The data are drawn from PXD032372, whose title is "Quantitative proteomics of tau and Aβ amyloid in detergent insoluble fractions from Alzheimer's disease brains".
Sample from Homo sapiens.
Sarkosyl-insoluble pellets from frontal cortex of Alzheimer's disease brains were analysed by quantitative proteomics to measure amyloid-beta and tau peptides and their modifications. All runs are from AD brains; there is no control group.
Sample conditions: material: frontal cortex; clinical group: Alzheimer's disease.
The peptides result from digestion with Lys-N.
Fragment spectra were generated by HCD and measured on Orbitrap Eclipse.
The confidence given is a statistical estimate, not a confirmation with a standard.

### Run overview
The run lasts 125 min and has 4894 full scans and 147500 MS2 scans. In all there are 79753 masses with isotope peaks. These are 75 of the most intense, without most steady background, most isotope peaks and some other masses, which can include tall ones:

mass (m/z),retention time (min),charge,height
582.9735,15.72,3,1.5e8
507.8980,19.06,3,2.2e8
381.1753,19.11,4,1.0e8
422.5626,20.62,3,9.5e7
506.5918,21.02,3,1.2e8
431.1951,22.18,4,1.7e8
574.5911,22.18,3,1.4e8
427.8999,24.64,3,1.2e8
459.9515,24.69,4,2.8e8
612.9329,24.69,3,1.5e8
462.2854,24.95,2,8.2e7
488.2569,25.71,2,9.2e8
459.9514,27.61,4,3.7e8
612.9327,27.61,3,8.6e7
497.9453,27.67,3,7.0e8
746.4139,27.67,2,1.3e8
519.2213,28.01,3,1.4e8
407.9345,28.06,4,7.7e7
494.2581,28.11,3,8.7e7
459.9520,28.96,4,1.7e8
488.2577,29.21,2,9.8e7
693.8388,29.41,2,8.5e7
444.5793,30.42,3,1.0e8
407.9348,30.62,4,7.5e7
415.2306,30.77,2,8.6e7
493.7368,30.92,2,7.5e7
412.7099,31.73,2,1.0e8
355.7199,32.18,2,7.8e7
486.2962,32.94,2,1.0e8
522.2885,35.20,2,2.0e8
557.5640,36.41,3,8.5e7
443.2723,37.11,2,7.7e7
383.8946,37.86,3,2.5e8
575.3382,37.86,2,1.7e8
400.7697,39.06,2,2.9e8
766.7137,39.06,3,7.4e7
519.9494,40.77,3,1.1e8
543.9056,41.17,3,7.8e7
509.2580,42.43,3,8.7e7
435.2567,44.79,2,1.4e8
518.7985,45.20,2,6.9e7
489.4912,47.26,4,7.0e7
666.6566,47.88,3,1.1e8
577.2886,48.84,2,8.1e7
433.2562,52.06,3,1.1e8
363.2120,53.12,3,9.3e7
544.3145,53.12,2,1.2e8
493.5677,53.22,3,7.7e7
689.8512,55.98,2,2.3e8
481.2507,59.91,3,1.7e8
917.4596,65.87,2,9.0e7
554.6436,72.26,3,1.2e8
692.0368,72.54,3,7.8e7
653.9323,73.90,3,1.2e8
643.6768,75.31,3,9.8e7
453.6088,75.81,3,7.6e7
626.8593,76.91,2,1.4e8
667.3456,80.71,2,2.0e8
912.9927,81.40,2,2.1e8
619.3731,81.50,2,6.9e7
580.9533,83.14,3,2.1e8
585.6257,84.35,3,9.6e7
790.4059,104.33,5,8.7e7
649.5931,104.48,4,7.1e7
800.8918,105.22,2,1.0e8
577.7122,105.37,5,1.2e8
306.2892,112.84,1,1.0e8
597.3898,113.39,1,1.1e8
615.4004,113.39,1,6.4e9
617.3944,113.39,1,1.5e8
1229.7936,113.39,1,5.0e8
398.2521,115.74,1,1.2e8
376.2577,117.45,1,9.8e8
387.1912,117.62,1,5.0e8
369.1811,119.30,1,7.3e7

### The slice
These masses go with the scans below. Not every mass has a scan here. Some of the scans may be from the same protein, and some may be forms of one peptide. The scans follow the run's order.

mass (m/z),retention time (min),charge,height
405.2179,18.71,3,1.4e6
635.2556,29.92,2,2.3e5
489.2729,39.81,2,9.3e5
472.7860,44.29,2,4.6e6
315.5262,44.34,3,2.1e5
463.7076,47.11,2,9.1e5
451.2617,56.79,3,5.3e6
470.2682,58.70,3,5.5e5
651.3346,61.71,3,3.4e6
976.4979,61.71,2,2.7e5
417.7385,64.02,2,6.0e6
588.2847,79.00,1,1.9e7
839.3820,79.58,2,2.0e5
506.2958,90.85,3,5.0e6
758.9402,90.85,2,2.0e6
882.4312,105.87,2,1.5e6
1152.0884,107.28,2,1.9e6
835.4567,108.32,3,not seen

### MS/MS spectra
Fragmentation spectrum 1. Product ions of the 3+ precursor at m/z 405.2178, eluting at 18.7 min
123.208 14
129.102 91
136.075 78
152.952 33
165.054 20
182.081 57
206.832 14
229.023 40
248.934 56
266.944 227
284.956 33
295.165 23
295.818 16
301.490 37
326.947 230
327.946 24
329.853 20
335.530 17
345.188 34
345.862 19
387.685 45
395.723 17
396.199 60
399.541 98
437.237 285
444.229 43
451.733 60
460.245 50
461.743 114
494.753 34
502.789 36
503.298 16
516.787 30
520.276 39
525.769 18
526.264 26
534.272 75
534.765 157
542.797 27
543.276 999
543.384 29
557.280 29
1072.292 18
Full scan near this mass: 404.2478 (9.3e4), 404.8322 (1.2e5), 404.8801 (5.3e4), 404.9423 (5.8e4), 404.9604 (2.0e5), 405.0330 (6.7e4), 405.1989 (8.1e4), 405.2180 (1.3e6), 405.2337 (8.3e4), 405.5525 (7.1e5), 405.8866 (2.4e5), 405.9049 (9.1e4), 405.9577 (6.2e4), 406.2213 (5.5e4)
Peak identities:
| m/z | ion |
|---|---|
| 182.081 | y1 +Y |
| 295.165 | y2 +L |
| 437.237 | y6(2+) |
| 494.753 | y7(2+) +D |
| 543.276 | y8(2+) +P |
| 395.723 | b6(2+) |
| 460.245 | b7(2+) +E |
| 516.787 | b8(2+) +L |
| 534.272 | y8-H2O(2+) |
| 534.765 | y8-NH3(2+) |
| 451.733 | b7-NH3(2+) |
| 399.541 | prec-NH3(3+) |
| 136.075 | Y immonium |
Ranking:
* KPDRRHELY, probability 99%

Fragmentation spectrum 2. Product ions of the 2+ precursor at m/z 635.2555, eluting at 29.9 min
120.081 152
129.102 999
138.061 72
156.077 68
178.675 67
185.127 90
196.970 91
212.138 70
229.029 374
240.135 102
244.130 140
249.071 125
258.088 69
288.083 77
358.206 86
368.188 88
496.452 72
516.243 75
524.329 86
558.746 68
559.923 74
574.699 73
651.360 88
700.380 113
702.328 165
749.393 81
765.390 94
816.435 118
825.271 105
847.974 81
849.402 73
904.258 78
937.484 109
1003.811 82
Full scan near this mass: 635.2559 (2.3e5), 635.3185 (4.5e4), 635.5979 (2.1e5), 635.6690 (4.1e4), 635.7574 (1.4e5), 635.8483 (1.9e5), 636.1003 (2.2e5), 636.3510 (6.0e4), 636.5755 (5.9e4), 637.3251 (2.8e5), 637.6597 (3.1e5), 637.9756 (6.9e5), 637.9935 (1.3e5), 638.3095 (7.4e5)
Peak identities:
| m/z | ion |
|---|---|
| 249.071 | y2 +DD |
| 825.271 | y7 |
| 358.206 | b3 +KTQ |
| 702.328 | b6 +SPC[Carbamidomethyl] |
| 849.402 | b7 +F |
| 212.138 | b2-H2O |
| 120.081 | F immonium |
Ranking:
* KTQSPC[Carbamidomethyl]FGDDD, probability 99%

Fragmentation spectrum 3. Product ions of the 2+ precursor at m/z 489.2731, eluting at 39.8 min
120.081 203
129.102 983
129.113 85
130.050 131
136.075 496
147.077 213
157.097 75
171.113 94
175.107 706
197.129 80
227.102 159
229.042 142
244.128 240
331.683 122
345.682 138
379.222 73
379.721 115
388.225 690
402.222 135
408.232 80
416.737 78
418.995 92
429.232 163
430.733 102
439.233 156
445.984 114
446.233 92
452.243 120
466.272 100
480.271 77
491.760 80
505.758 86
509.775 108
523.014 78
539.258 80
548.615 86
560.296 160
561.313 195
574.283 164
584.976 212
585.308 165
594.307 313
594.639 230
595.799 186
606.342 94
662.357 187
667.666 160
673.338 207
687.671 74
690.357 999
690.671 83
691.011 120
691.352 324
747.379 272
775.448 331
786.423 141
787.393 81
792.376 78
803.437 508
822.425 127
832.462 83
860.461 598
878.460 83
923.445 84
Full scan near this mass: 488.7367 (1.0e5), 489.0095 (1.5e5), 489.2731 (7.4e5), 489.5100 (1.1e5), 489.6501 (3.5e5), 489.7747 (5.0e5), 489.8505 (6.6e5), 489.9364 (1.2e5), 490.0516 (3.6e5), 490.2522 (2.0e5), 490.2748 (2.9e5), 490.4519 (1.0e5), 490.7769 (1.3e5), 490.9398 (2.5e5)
Peak identities:
| m/z | ion |
|---|---|
| 175.107 | y2 +GV |
| 561.313 | b4 |
| 690.357 | b5 +E |
| 345.682 | b5(2+) |
| 803.437 | b6 +L |
| 402.222 | b6(2+) |
| 860.461 | b7 +G |
| 430.733 | b7(2+) |
| 157.097 | y2-H2O |
| 662.357 | a5 |
| 775.448 | a6 |
| 832.462 | a7 |
| 480.271 | prec-H2O(2+) |
| 120.081 | F immonium |
| 129.113 | R immonium |
Ranking:
* KRFEELGV, probability 55%

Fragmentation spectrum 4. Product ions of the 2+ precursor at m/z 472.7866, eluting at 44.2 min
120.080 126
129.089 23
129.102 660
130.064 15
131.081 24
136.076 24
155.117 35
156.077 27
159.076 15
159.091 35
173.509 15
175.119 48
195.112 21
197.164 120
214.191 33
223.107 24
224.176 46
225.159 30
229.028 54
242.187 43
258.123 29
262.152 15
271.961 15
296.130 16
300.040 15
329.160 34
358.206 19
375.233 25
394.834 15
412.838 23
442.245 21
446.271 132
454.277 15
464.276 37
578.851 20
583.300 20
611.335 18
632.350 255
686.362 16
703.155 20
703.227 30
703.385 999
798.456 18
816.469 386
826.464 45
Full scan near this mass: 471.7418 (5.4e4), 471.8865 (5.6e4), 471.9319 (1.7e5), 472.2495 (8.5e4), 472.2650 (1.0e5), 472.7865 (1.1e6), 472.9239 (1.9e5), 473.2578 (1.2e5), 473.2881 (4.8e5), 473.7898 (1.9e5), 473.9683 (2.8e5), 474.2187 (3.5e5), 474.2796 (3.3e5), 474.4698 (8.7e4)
Peak identities:
| m/z | ion |
|---|---|
| 175.119 | y1 +R |
| 262.152 | y2 +S |
| 375.233 | y3 +L |
| 446.271 | y4 +A |
| 632.350 | y5 +W |
| 703.385 | y6 +A |
| 816.469 | y7 +I |
| 242.187 | b2 +KI |
| 358.206 | y3-NH3 |
| 686.362 | y6-NH3 |
| 798.456 | y7-H2O |
| 224.176 | b2-H2O |
| 225.159 | b2-NH3 |
| 214.191 | a2 |
| 464.276 | prec-NH3(2+) |
| 258.123 | internal AW |
| 329.160 | internal AWA |
| 442.245 | internal IAWA |
| 159.091 | W immonium |
Ranking:
* KIAWALSR, probability 99%

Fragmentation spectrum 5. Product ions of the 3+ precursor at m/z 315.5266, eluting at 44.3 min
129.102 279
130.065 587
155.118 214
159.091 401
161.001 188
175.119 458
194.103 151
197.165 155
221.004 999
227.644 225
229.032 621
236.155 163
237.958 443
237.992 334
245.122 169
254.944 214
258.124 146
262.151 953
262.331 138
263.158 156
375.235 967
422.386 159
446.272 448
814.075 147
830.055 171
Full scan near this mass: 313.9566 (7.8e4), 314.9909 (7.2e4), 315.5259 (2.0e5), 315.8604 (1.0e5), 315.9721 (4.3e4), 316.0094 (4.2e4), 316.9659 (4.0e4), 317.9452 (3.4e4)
Same neutral mass as scan 4, at another charge and at about the same time. Shared peaks include scan 4's y1, y2, y3 and y4.
Peak identities:
| m/z | ion |
|---|---|
| 175.119 | y1 +R |
| 262.151 | y2 +S |
| 375.235 | y3 +L |
| 446.272 | y4 +A |
| 245.122 | y2-NH3 |
| 159.091 | W immonium |
Ranking:
* KIAWALSR, probability 99%

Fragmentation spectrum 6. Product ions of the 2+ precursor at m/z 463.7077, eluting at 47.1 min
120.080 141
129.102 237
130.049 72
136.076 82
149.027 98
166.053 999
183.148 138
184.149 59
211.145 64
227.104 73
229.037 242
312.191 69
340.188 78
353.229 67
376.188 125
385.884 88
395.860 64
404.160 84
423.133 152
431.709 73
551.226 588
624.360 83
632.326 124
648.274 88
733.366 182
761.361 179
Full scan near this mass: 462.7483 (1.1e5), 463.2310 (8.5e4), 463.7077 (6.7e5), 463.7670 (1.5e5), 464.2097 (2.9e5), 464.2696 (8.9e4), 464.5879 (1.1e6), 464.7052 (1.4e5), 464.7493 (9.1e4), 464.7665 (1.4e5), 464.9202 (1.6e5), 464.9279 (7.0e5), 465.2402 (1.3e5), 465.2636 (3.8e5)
Peak identities:
| m/z | ion |
|---|---|
| 166.053 | y1 +M[Oxidation] |
| 376.188 | y3 +PI |
| 404.160 | b3 +KC[Carbamidomethyl]D |
| 551.226 | b4 +F |
| 648.274 | b5 +P |
| 761.361 | b6 +I |
| 312.191 | y3-CH4SO |
| 733.366 | a6 |
| 431.709 | prec-CH4SO(2+) |
| 423.133 | internal C[Carbamidomethyl]DF |
| 120.080 | F immonium |
Ranking:
* KC[Carbamidomethyl]DFPIM[Oxidation], probability 99%

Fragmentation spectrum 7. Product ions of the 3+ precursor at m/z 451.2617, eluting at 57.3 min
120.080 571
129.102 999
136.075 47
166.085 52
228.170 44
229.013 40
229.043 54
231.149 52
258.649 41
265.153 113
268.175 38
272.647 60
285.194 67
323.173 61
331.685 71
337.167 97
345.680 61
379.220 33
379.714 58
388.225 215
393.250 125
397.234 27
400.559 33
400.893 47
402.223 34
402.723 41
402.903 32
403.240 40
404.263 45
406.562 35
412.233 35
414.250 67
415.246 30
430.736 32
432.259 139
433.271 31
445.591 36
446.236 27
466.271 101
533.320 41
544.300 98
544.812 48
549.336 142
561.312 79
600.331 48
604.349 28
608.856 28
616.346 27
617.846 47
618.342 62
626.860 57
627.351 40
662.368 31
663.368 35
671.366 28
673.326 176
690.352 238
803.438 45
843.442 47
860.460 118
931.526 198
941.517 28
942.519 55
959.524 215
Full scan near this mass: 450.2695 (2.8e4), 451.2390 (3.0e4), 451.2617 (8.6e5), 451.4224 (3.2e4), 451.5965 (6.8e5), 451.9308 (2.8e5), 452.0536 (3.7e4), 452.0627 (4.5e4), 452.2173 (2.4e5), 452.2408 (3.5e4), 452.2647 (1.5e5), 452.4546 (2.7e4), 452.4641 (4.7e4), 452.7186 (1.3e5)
Peak identities:
| m/z | ion |
|---|---|
| 265.153 | y2 +FV |
| 393.250 | y3 +K |
| 549.336 | y5 +GV |
| 561.312 | b4 |
| 690.352 | b5 +E |
| 345.680 | b5(2+) |
| 803.438 | b6 +L |
| 402.223 | b6(2+) |
| 860.460 | b7 +G |
| 430.736 | b7(2+) |
| 959.524 | b8 +V |
| 617.846 | b10(2+) +KF |
| 268.175 | b2-NH3 |
| 415.246 | b3-NH3 |
| 272.647 | b4-NH3(2+) |
| 673.326 | b5-NH3 |
| 337.167 | b5-NH3(2+) |
| 843.442 | b7-NH3 |
| 941.517 | b8-H2O |
| 533.320 | a4 |
| 931.526 | a8 |
| 445.591 | prec-NH3(3+) |
| 228.170 | internal VK |
| 432.259 | internal GVKF |
| 120.080 | F immonium |
| 618.342 | b10(2+) 13C |
Ranking:
* KRFEELGVKFV, probability 99%

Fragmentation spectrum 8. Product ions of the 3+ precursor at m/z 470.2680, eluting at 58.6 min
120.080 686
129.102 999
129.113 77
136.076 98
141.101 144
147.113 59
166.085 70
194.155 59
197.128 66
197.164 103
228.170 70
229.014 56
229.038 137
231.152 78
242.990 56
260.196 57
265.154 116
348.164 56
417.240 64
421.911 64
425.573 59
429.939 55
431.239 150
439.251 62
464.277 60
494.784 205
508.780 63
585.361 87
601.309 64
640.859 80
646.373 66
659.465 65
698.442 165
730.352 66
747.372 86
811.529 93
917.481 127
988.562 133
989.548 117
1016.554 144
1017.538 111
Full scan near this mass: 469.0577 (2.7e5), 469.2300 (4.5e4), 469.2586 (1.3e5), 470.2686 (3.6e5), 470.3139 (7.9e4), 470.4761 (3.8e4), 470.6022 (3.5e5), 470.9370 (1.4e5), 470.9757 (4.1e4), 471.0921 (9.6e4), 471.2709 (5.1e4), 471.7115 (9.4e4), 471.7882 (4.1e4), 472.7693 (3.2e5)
Relative to scan 7, this peptide measures about 57.02 Da heavier. Recurring here: that scan's y2. Shifted by that mass: that scan's b5 to 747.372, b7 to 917.481, b8 to 1016.554.
Peak identities:
| m/z | ion |
|---|---|
| 265.154 | y2 +FV |
| 197.128 | y3(2+) +K |
| 640.859 | y10(2+) |
| 747.372 | b5 |
| 917.481 | b7 +LG |
| 1016.554 | b8 +V |
| 508.780 | b8(2+) |
| 601.309 | b4-NH3 |
| 730.352 | b5-NH3 |
| 988.562 | a8 |
| 120.080 | F immonium |
| 129.113 | R immonium |
Ranking:
* KRFE[Carbamidomethyl]ELGVKFV, probability 50%
* KRFEE[Carbamidomethyl]LGVKFV, probability 15%
These differ only in where the modification sits.

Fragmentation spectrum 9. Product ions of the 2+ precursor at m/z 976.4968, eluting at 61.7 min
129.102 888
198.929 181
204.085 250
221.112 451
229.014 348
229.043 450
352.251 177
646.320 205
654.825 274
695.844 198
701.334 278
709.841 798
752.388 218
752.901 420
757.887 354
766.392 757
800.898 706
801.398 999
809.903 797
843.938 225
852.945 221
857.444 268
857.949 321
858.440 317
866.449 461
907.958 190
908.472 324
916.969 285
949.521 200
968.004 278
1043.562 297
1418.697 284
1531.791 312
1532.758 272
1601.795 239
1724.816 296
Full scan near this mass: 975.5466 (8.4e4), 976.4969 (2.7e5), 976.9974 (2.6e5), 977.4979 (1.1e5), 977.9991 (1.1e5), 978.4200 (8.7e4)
Peak identities:
| m/z | ion |
|---|---|
| 221.112 | y2 +TT |
| 1724.816 | y15 |
| 1043.562 | b9 |
| 1418.697 | b12 +C[Carbamidomethyl]SQ |
| 709.841 | b12(2+) |
| 1531.791 | b13 +L |
| 766.392 | b13(2+) |
| 809.903 | b14(2+) +S |
| 866.449 | b15(2+) +L |
| 916.969 | b16(2+) +T |
| 701.334 | b12-NH3(2+) |
| 757.887 | b13-NH3(2+) |
| 1601.795 | b14-NH3 |
| 800.898 | b14-H2O(2+) |
| 801.398 | b14-NH3(2+) |
| 857.444 | b15-H2O(2+) |
| 857.949 | b15-NH3(2+) |
| 907.958 | b16-H2O(2+) |
| 908.472 | b16-NH3(2+) |
| 968.004 | prec-NH3(2+) |
Ranking:
* KVTEGVRC[Carbamidomethyl]IC[Carbamidomethyl]SQLSLTT, probability 90%

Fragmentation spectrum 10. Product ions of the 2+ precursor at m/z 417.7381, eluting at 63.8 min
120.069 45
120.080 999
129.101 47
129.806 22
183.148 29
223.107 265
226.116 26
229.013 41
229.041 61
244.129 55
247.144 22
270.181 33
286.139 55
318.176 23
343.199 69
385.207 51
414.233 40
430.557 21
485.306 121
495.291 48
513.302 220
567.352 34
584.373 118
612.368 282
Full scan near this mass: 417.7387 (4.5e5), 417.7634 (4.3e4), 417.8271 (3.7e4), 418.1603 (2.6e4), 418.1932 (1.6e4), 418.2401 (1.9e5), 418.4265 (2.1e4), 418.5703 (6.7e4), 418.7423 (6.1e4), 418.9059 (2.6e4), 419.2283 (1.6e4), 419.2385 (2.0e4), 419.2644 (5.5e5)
Peak identities:
| m/z | ion |
|---|---|
| 223.107 | y2 +FG |
| 244.129 | b2 +KD |
| 414.233 | b4 +GL |
| 513.302 | b5 +V |
| 612.368 | b6 +V |
| 226.116 | b2-H2O |
| 495.291 | b5-H2O |
| 485.306 | a5 |
| 584.373 | a6 |
| 247.144 | internal VF |
| 270.181 | internal GLV |
| 286.139 | internal DGL |
| 385.207 | internal DGLV |
| 120.080 | F immonium |
Ranking:
* KDGLVVFG, probability 98%

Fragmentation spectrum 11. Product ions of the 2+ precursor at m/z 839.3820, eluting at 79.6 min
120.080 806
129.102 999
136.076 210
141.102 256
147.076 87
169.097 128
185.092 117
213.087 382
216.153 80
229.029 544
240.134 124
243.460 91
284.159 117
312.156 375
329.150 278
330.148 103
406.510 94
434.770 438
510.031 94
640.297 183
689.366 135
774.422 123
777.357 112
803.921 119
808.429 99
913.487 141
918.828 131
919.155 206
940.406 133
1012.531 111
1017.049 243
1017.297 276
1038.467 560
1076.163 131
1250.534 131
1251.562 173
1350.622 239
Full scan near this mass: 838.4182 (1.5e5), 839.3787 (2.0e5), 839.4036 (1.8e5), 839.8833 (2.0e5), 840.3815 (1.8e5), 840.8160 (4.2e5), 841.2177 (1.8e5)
Peak identities:
| m/z | ion |
|---|---|
| 329.150 | y2 +FY |
| 640.297 | y5 +PDV |
| 1038.467 | b9 |
| 1250.534 | b11 +PD |
| 240.134 | b2-H2O |
| 312.156 | internal VPD |
| 120.080 | F immonium |
| 136.076 | Y immonium |
Ranking:
* KESSSEQYVPDVFY, probability 60%

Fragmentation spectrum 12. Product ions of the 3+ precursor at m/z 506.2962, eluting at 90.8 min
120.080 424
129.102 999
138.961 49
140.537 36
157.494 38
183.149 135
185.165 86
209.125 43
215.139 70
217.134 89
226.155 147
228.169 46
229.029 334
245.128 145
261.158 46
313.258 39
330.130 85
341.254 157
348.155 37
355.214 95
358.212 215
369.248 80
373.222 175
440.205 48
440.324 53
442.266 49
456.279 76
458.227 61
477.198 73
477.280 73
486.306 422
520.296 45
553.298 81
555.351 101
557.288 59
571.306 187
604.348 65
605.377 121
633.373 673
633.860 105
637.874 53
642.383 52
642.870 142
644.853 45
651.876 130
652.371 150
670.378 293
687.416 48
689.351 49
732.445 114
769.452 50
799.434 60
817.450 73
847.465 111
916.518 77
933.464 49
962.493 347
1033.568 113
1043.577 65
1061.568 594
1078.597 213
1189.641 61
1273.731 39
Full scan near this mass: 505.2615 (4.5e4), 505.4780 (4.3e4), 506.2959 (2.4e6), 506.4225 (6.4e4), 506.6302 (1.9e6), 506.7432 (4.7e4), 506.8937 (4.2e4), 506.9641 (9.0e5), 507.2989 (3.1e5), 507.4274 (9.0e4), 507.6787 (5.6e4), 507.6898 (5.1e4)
Peak identities:
| m/z | ion |
|---|---|
| 215.139 | y2 +VP |
| 226.155 | b2 +KP |
| 373.222 | b3 +F |
| 486.306 | b4 +I |
| 633.373 | b5 +F |
| 732.445 | b6 +V |
| 847.465 | b7 +D |
| 962.493 | b8 +D |
| 1061.568 | b9 +V |
| 651.876 | b11(2+) +KL |
| 1273.731 | y11-H2O |
| 209.125 | b2-NH3 |
| 355.214 | b3-H2O |
| 358.212 | b6-NH3(2+) |
| 642.870 | b11-H2O(2+) |
| 605.377 | a5 |
| 1033.568 | a9 |
| 217.134 | internal PF-CO |
| 228.169 | internal VK |
| 245.128 | internal PF |
| 261.158 | internal FI |
| 330.130 | internal VDD |
| 341.254 | internal VKL |
| 440.324 | internal VKLV |
| 456.279 | internal DVKL |
| 458.227 | internal DDVK |
| 477.198 | internal FVDD |
| 604.348 | internal PFIFV |
| 120.080 | F immonium |
Ranking:
* KPFIFVDDVKLVP, probability 99%

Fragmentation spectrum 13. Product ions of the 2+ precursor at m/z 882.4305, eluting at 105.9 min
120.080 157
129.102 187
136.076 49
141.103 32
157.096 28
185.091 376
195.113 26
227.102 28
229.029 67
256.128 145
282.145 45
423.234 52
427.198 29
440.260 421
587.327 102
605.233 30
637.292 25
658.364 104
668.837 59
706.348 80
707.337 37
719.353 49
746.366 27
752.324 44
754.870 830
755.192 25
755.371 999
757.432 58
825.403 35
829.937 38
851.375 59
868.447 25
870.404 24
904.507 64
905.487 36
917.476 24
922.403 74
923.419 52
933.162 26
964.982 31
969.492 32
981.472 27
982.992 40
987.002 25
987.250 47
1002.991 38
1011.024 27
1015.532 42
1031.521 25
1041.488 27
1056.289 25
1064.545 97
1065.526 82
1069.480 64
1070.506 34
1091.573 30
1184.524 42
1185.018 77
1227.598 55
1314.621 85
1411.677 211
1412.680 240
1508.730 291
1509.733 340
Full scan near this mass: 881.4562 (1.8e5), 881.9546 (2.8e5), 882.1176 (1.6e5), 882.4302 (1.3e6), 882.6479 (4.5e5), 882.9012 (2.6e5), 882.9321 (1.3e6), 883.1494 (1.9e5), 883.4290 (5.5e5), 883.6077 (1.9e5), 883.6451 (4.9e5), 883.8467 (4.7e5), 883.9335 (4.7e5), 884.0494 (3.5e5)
Peak identities:
| m/z | ion |
|---|---|
| 440.260 | y4 |
| 587.327 | y5 +F |
| 658.364 | y6 +A |
| 757.432 | y7 +V |
| 904.507 | y8 +F |
| 1227.598 | y10 +YC[Carbamidomethyl] |
| 1314.621 | y11 +S |
| 1411.677 | y12 +P |
| 706.348 | y12(2+) |
| 1508.730 | y13 +P |
| 754.870 | y13(2+) |
| 185.091 | b2 +[Acetyl]-AA |
| 256.128 | b3 +A |
| 423.234 | y4-NH3 |
| 157.096 | a2 |
| 195.113 | internal PP |
| 282.145 | internal PPS |
| 605.233 | internal PPSYC[Carbamidomethyl] |
| 120.080 | F immonium |
| 136.076 | Y immonium |
| 755.371 | y13(2+) 13C |
| 1412.680 | y12 13C |
| 1509.733 | y13 13C |
Ranking:
* [Acetyl]-AAAPPSYC[Carbamidomethyl]FVAFPPRA, probability 99%

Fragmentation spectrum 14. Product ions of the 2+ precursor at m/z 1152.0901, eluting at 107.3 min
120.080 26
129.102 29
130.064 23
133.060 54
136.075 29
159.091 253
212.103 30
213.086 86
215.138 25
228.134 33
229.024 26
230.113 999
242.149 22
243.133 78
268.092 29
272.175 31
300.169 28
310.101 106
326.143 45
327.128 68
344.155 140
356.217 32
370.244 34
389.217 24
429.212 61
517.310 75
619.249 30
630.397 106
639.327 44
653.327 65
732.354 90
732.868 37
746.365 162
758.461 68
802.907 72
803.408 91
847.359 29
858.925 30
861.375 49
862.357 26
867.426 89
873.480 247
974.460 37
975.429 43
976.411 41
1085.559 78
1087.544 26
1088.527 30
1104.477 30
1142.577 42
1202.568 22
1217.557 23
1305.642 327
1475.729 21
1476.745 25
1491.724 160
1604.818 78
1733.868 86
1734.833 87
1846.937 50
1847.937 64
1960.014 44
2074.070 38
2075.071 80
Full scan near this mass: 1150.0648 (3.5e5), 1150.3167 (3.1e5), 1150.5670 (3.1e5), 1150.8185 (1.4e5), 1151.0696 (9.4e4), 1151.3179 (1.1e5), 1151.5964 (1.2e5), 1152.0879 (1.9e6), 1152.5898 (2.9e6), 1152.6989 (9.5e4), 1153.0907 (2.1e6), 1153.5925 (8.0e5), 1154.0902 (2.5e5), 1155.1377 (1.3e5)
Peak identities:
| m/z | ion |
|---|---|
| 133.060 | y1 +N |
| 230.113 | y2 +P |
| 344.155 | y3 +N |
| 370.244 | b4 |
| 517.310 | b5 +F |
| 630.397 | b6 +I |
| 758.461 | b7 +Q |
| 873.480 | b8 +D |
| 1085.559 | b10 +PD |
| 1142.577 | b11 +G |
| 1305.642 | b12 +Y |
| 653.327 | b12(2+) |
| 1491.724 | b13 +W |
| 746.365 | b13(2+) |
| 1604.818 | b14 +I |
| 802.907 | b14(2+) |
| 867.426 | b15(2+) +E |
| 1846.937 | b16 +I |
| 1960.014 | b17 +L |
| 2074.070 | b18 +N |
| 212.103 | y2-H2O |
| 213.086 | y2-NH3 |
| 326.143 | y3-H2O |
| 327.128 | y3-NH3 |
| 858.925 | b15-NH3(2+) |
| 215.138 | internal IE-CO |
| 228.134 | internal LN |
| 242.149 | internal IQ |
| 243.133 | internal IE |
| 272.175 | internal WI-CO |
| 300.169 | internal WI |
| 356.217 | internal IEI |
| 389.217 | internal FIQ |
| 429.212 | internal WIE |
| 619.249 | internal PDGYW |
| 120.080 | F immonium |
| 136.075 | Y immonium |
| 159.091 | W immonium |
| 803.408 | b14(2+) 13C |
| 1847.937 | b16 13C |
| 2075.071 | b18 13C |
Ranking:
* KGLAFIQDPDGYWIEILNPN, probability 99%

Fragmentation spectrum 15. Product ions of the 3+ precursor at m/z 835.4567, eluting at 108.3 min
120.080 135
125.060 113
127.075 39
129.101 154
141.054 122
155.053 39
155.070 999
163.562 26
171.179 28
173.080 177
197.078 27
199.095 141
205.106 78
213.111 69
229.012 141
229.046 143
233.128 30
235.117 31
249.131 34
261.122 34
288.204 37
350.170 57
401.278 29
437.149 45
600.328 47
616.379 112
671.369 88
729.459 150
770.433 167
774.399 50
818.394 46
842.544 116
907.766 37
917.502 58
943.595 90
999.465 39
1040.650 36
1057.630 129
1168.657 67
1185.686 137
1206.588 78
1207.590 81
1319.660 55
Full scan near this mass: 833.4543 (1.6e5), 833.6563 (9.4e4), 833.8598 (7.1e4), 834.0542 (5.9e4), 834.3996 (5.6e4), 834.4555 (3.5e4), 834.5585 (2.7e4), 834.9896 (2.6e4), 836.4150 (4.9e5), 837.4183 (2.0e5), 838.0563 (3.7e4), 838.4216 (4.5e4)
Peak identities:
| m/z | ion |
|---|---|
| 288.204 | y2 +IR |
| 401.278 | y3 +L |
| 616.379 | y5 +NT |
| 729.459 | y6 +I |
| 842.544 | y7 +L |
| 943.595 | y8 +T |
| 1057.630 | y9 +N |
| 1185.686 | y10 +Q |
| 600.328 | b6 |
| 671.369 | b7 +A |
| 770.433 | b8 +V |
| 917.502 | b9 +F |
| 1206.588 | b11 +C[Carbamidomethyl]E |
| 1319.660 | b12 +I |
| 1168.657 | y10-NH3 |
| 437.149 | internal FC[Carbamidomethyl]E |
| 120.080 | F immonium |
| 1207.590 | b11 13C |
Ranking:
* KVDASVAVFC[Carbamidomethyl]EIQNTLINTLIR, probability 99%

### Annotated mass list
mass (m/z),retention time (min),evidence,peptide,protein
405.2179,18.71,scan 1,KPDRRHELY,SCRN1
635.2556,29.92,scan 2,KTQSPC[Carbamidomethyl]FGDDD,SCRN1
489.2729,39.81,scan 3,KRFEELGV (uncertain),"GLO1, if the peptide is right"
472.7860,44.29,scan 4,KIAWALSR,GLO1
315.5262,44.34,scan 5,KIAWALSR,GLO1
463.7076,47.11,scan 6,KC[Carbamidomethyl]DFPIM[Oxidation],GLO1
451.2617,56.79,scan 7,KRFEELGVKFV,GLO1
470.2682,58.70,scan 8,KRFE[Carbamidomethyl]ELGVKFV (uncertain),"GLO1, if the peptide is right"
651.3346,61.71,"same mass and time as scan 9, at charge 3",KVTEGVRC[Carbamidomethyl]IC[Carbamidomethyl]SQLSLTT,SCRN1
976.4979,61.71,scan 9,KVTEGVRC[Carbamidomethyl]IC[Carbamidomethyl]SQLSLTT,SCRN1
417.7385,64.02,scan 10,KDGLVVFG,SCRN1
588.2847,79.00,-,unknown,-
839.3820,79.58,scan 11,KESSSEQYVPDVFY (uncertain),"NPLOC4, if the peptide is right"
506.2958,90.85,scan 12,KPFIFVDDVKLVP,SCRN1
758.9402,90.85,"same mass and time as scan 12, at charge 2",KPFIFVDDVKLVP,SCRN1
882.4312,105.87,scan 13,[Acetyl]-AAAPPSYC[Carbamidomethyl]FVAFPPRA,SCRN1
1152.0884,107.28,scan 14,KGLAFIQDPDGYWIEILNPN,GLO1
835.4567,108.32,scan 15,KVDASVAVFC[Carbamidomethyl]EIQNTLINTLIR,ACADSB

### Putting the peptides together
- Scans 1, 2, 9, 10, 12 and 13: 6 peptides of Secernin-1 (SCRN1, Q12765). These scans cover residues 2-25, 179-195, 306-329 and 340-348 of its 414 residues.
- Scans 4, 5, 6, 7 and 14: 4 peptides of Lactoylglutathione lyase (GLO1, Q04760). These scans cover residues 60-66, 88-95, 140-150 and 159-178 of its 184 residues. Scans 3 and 8 may belong here too.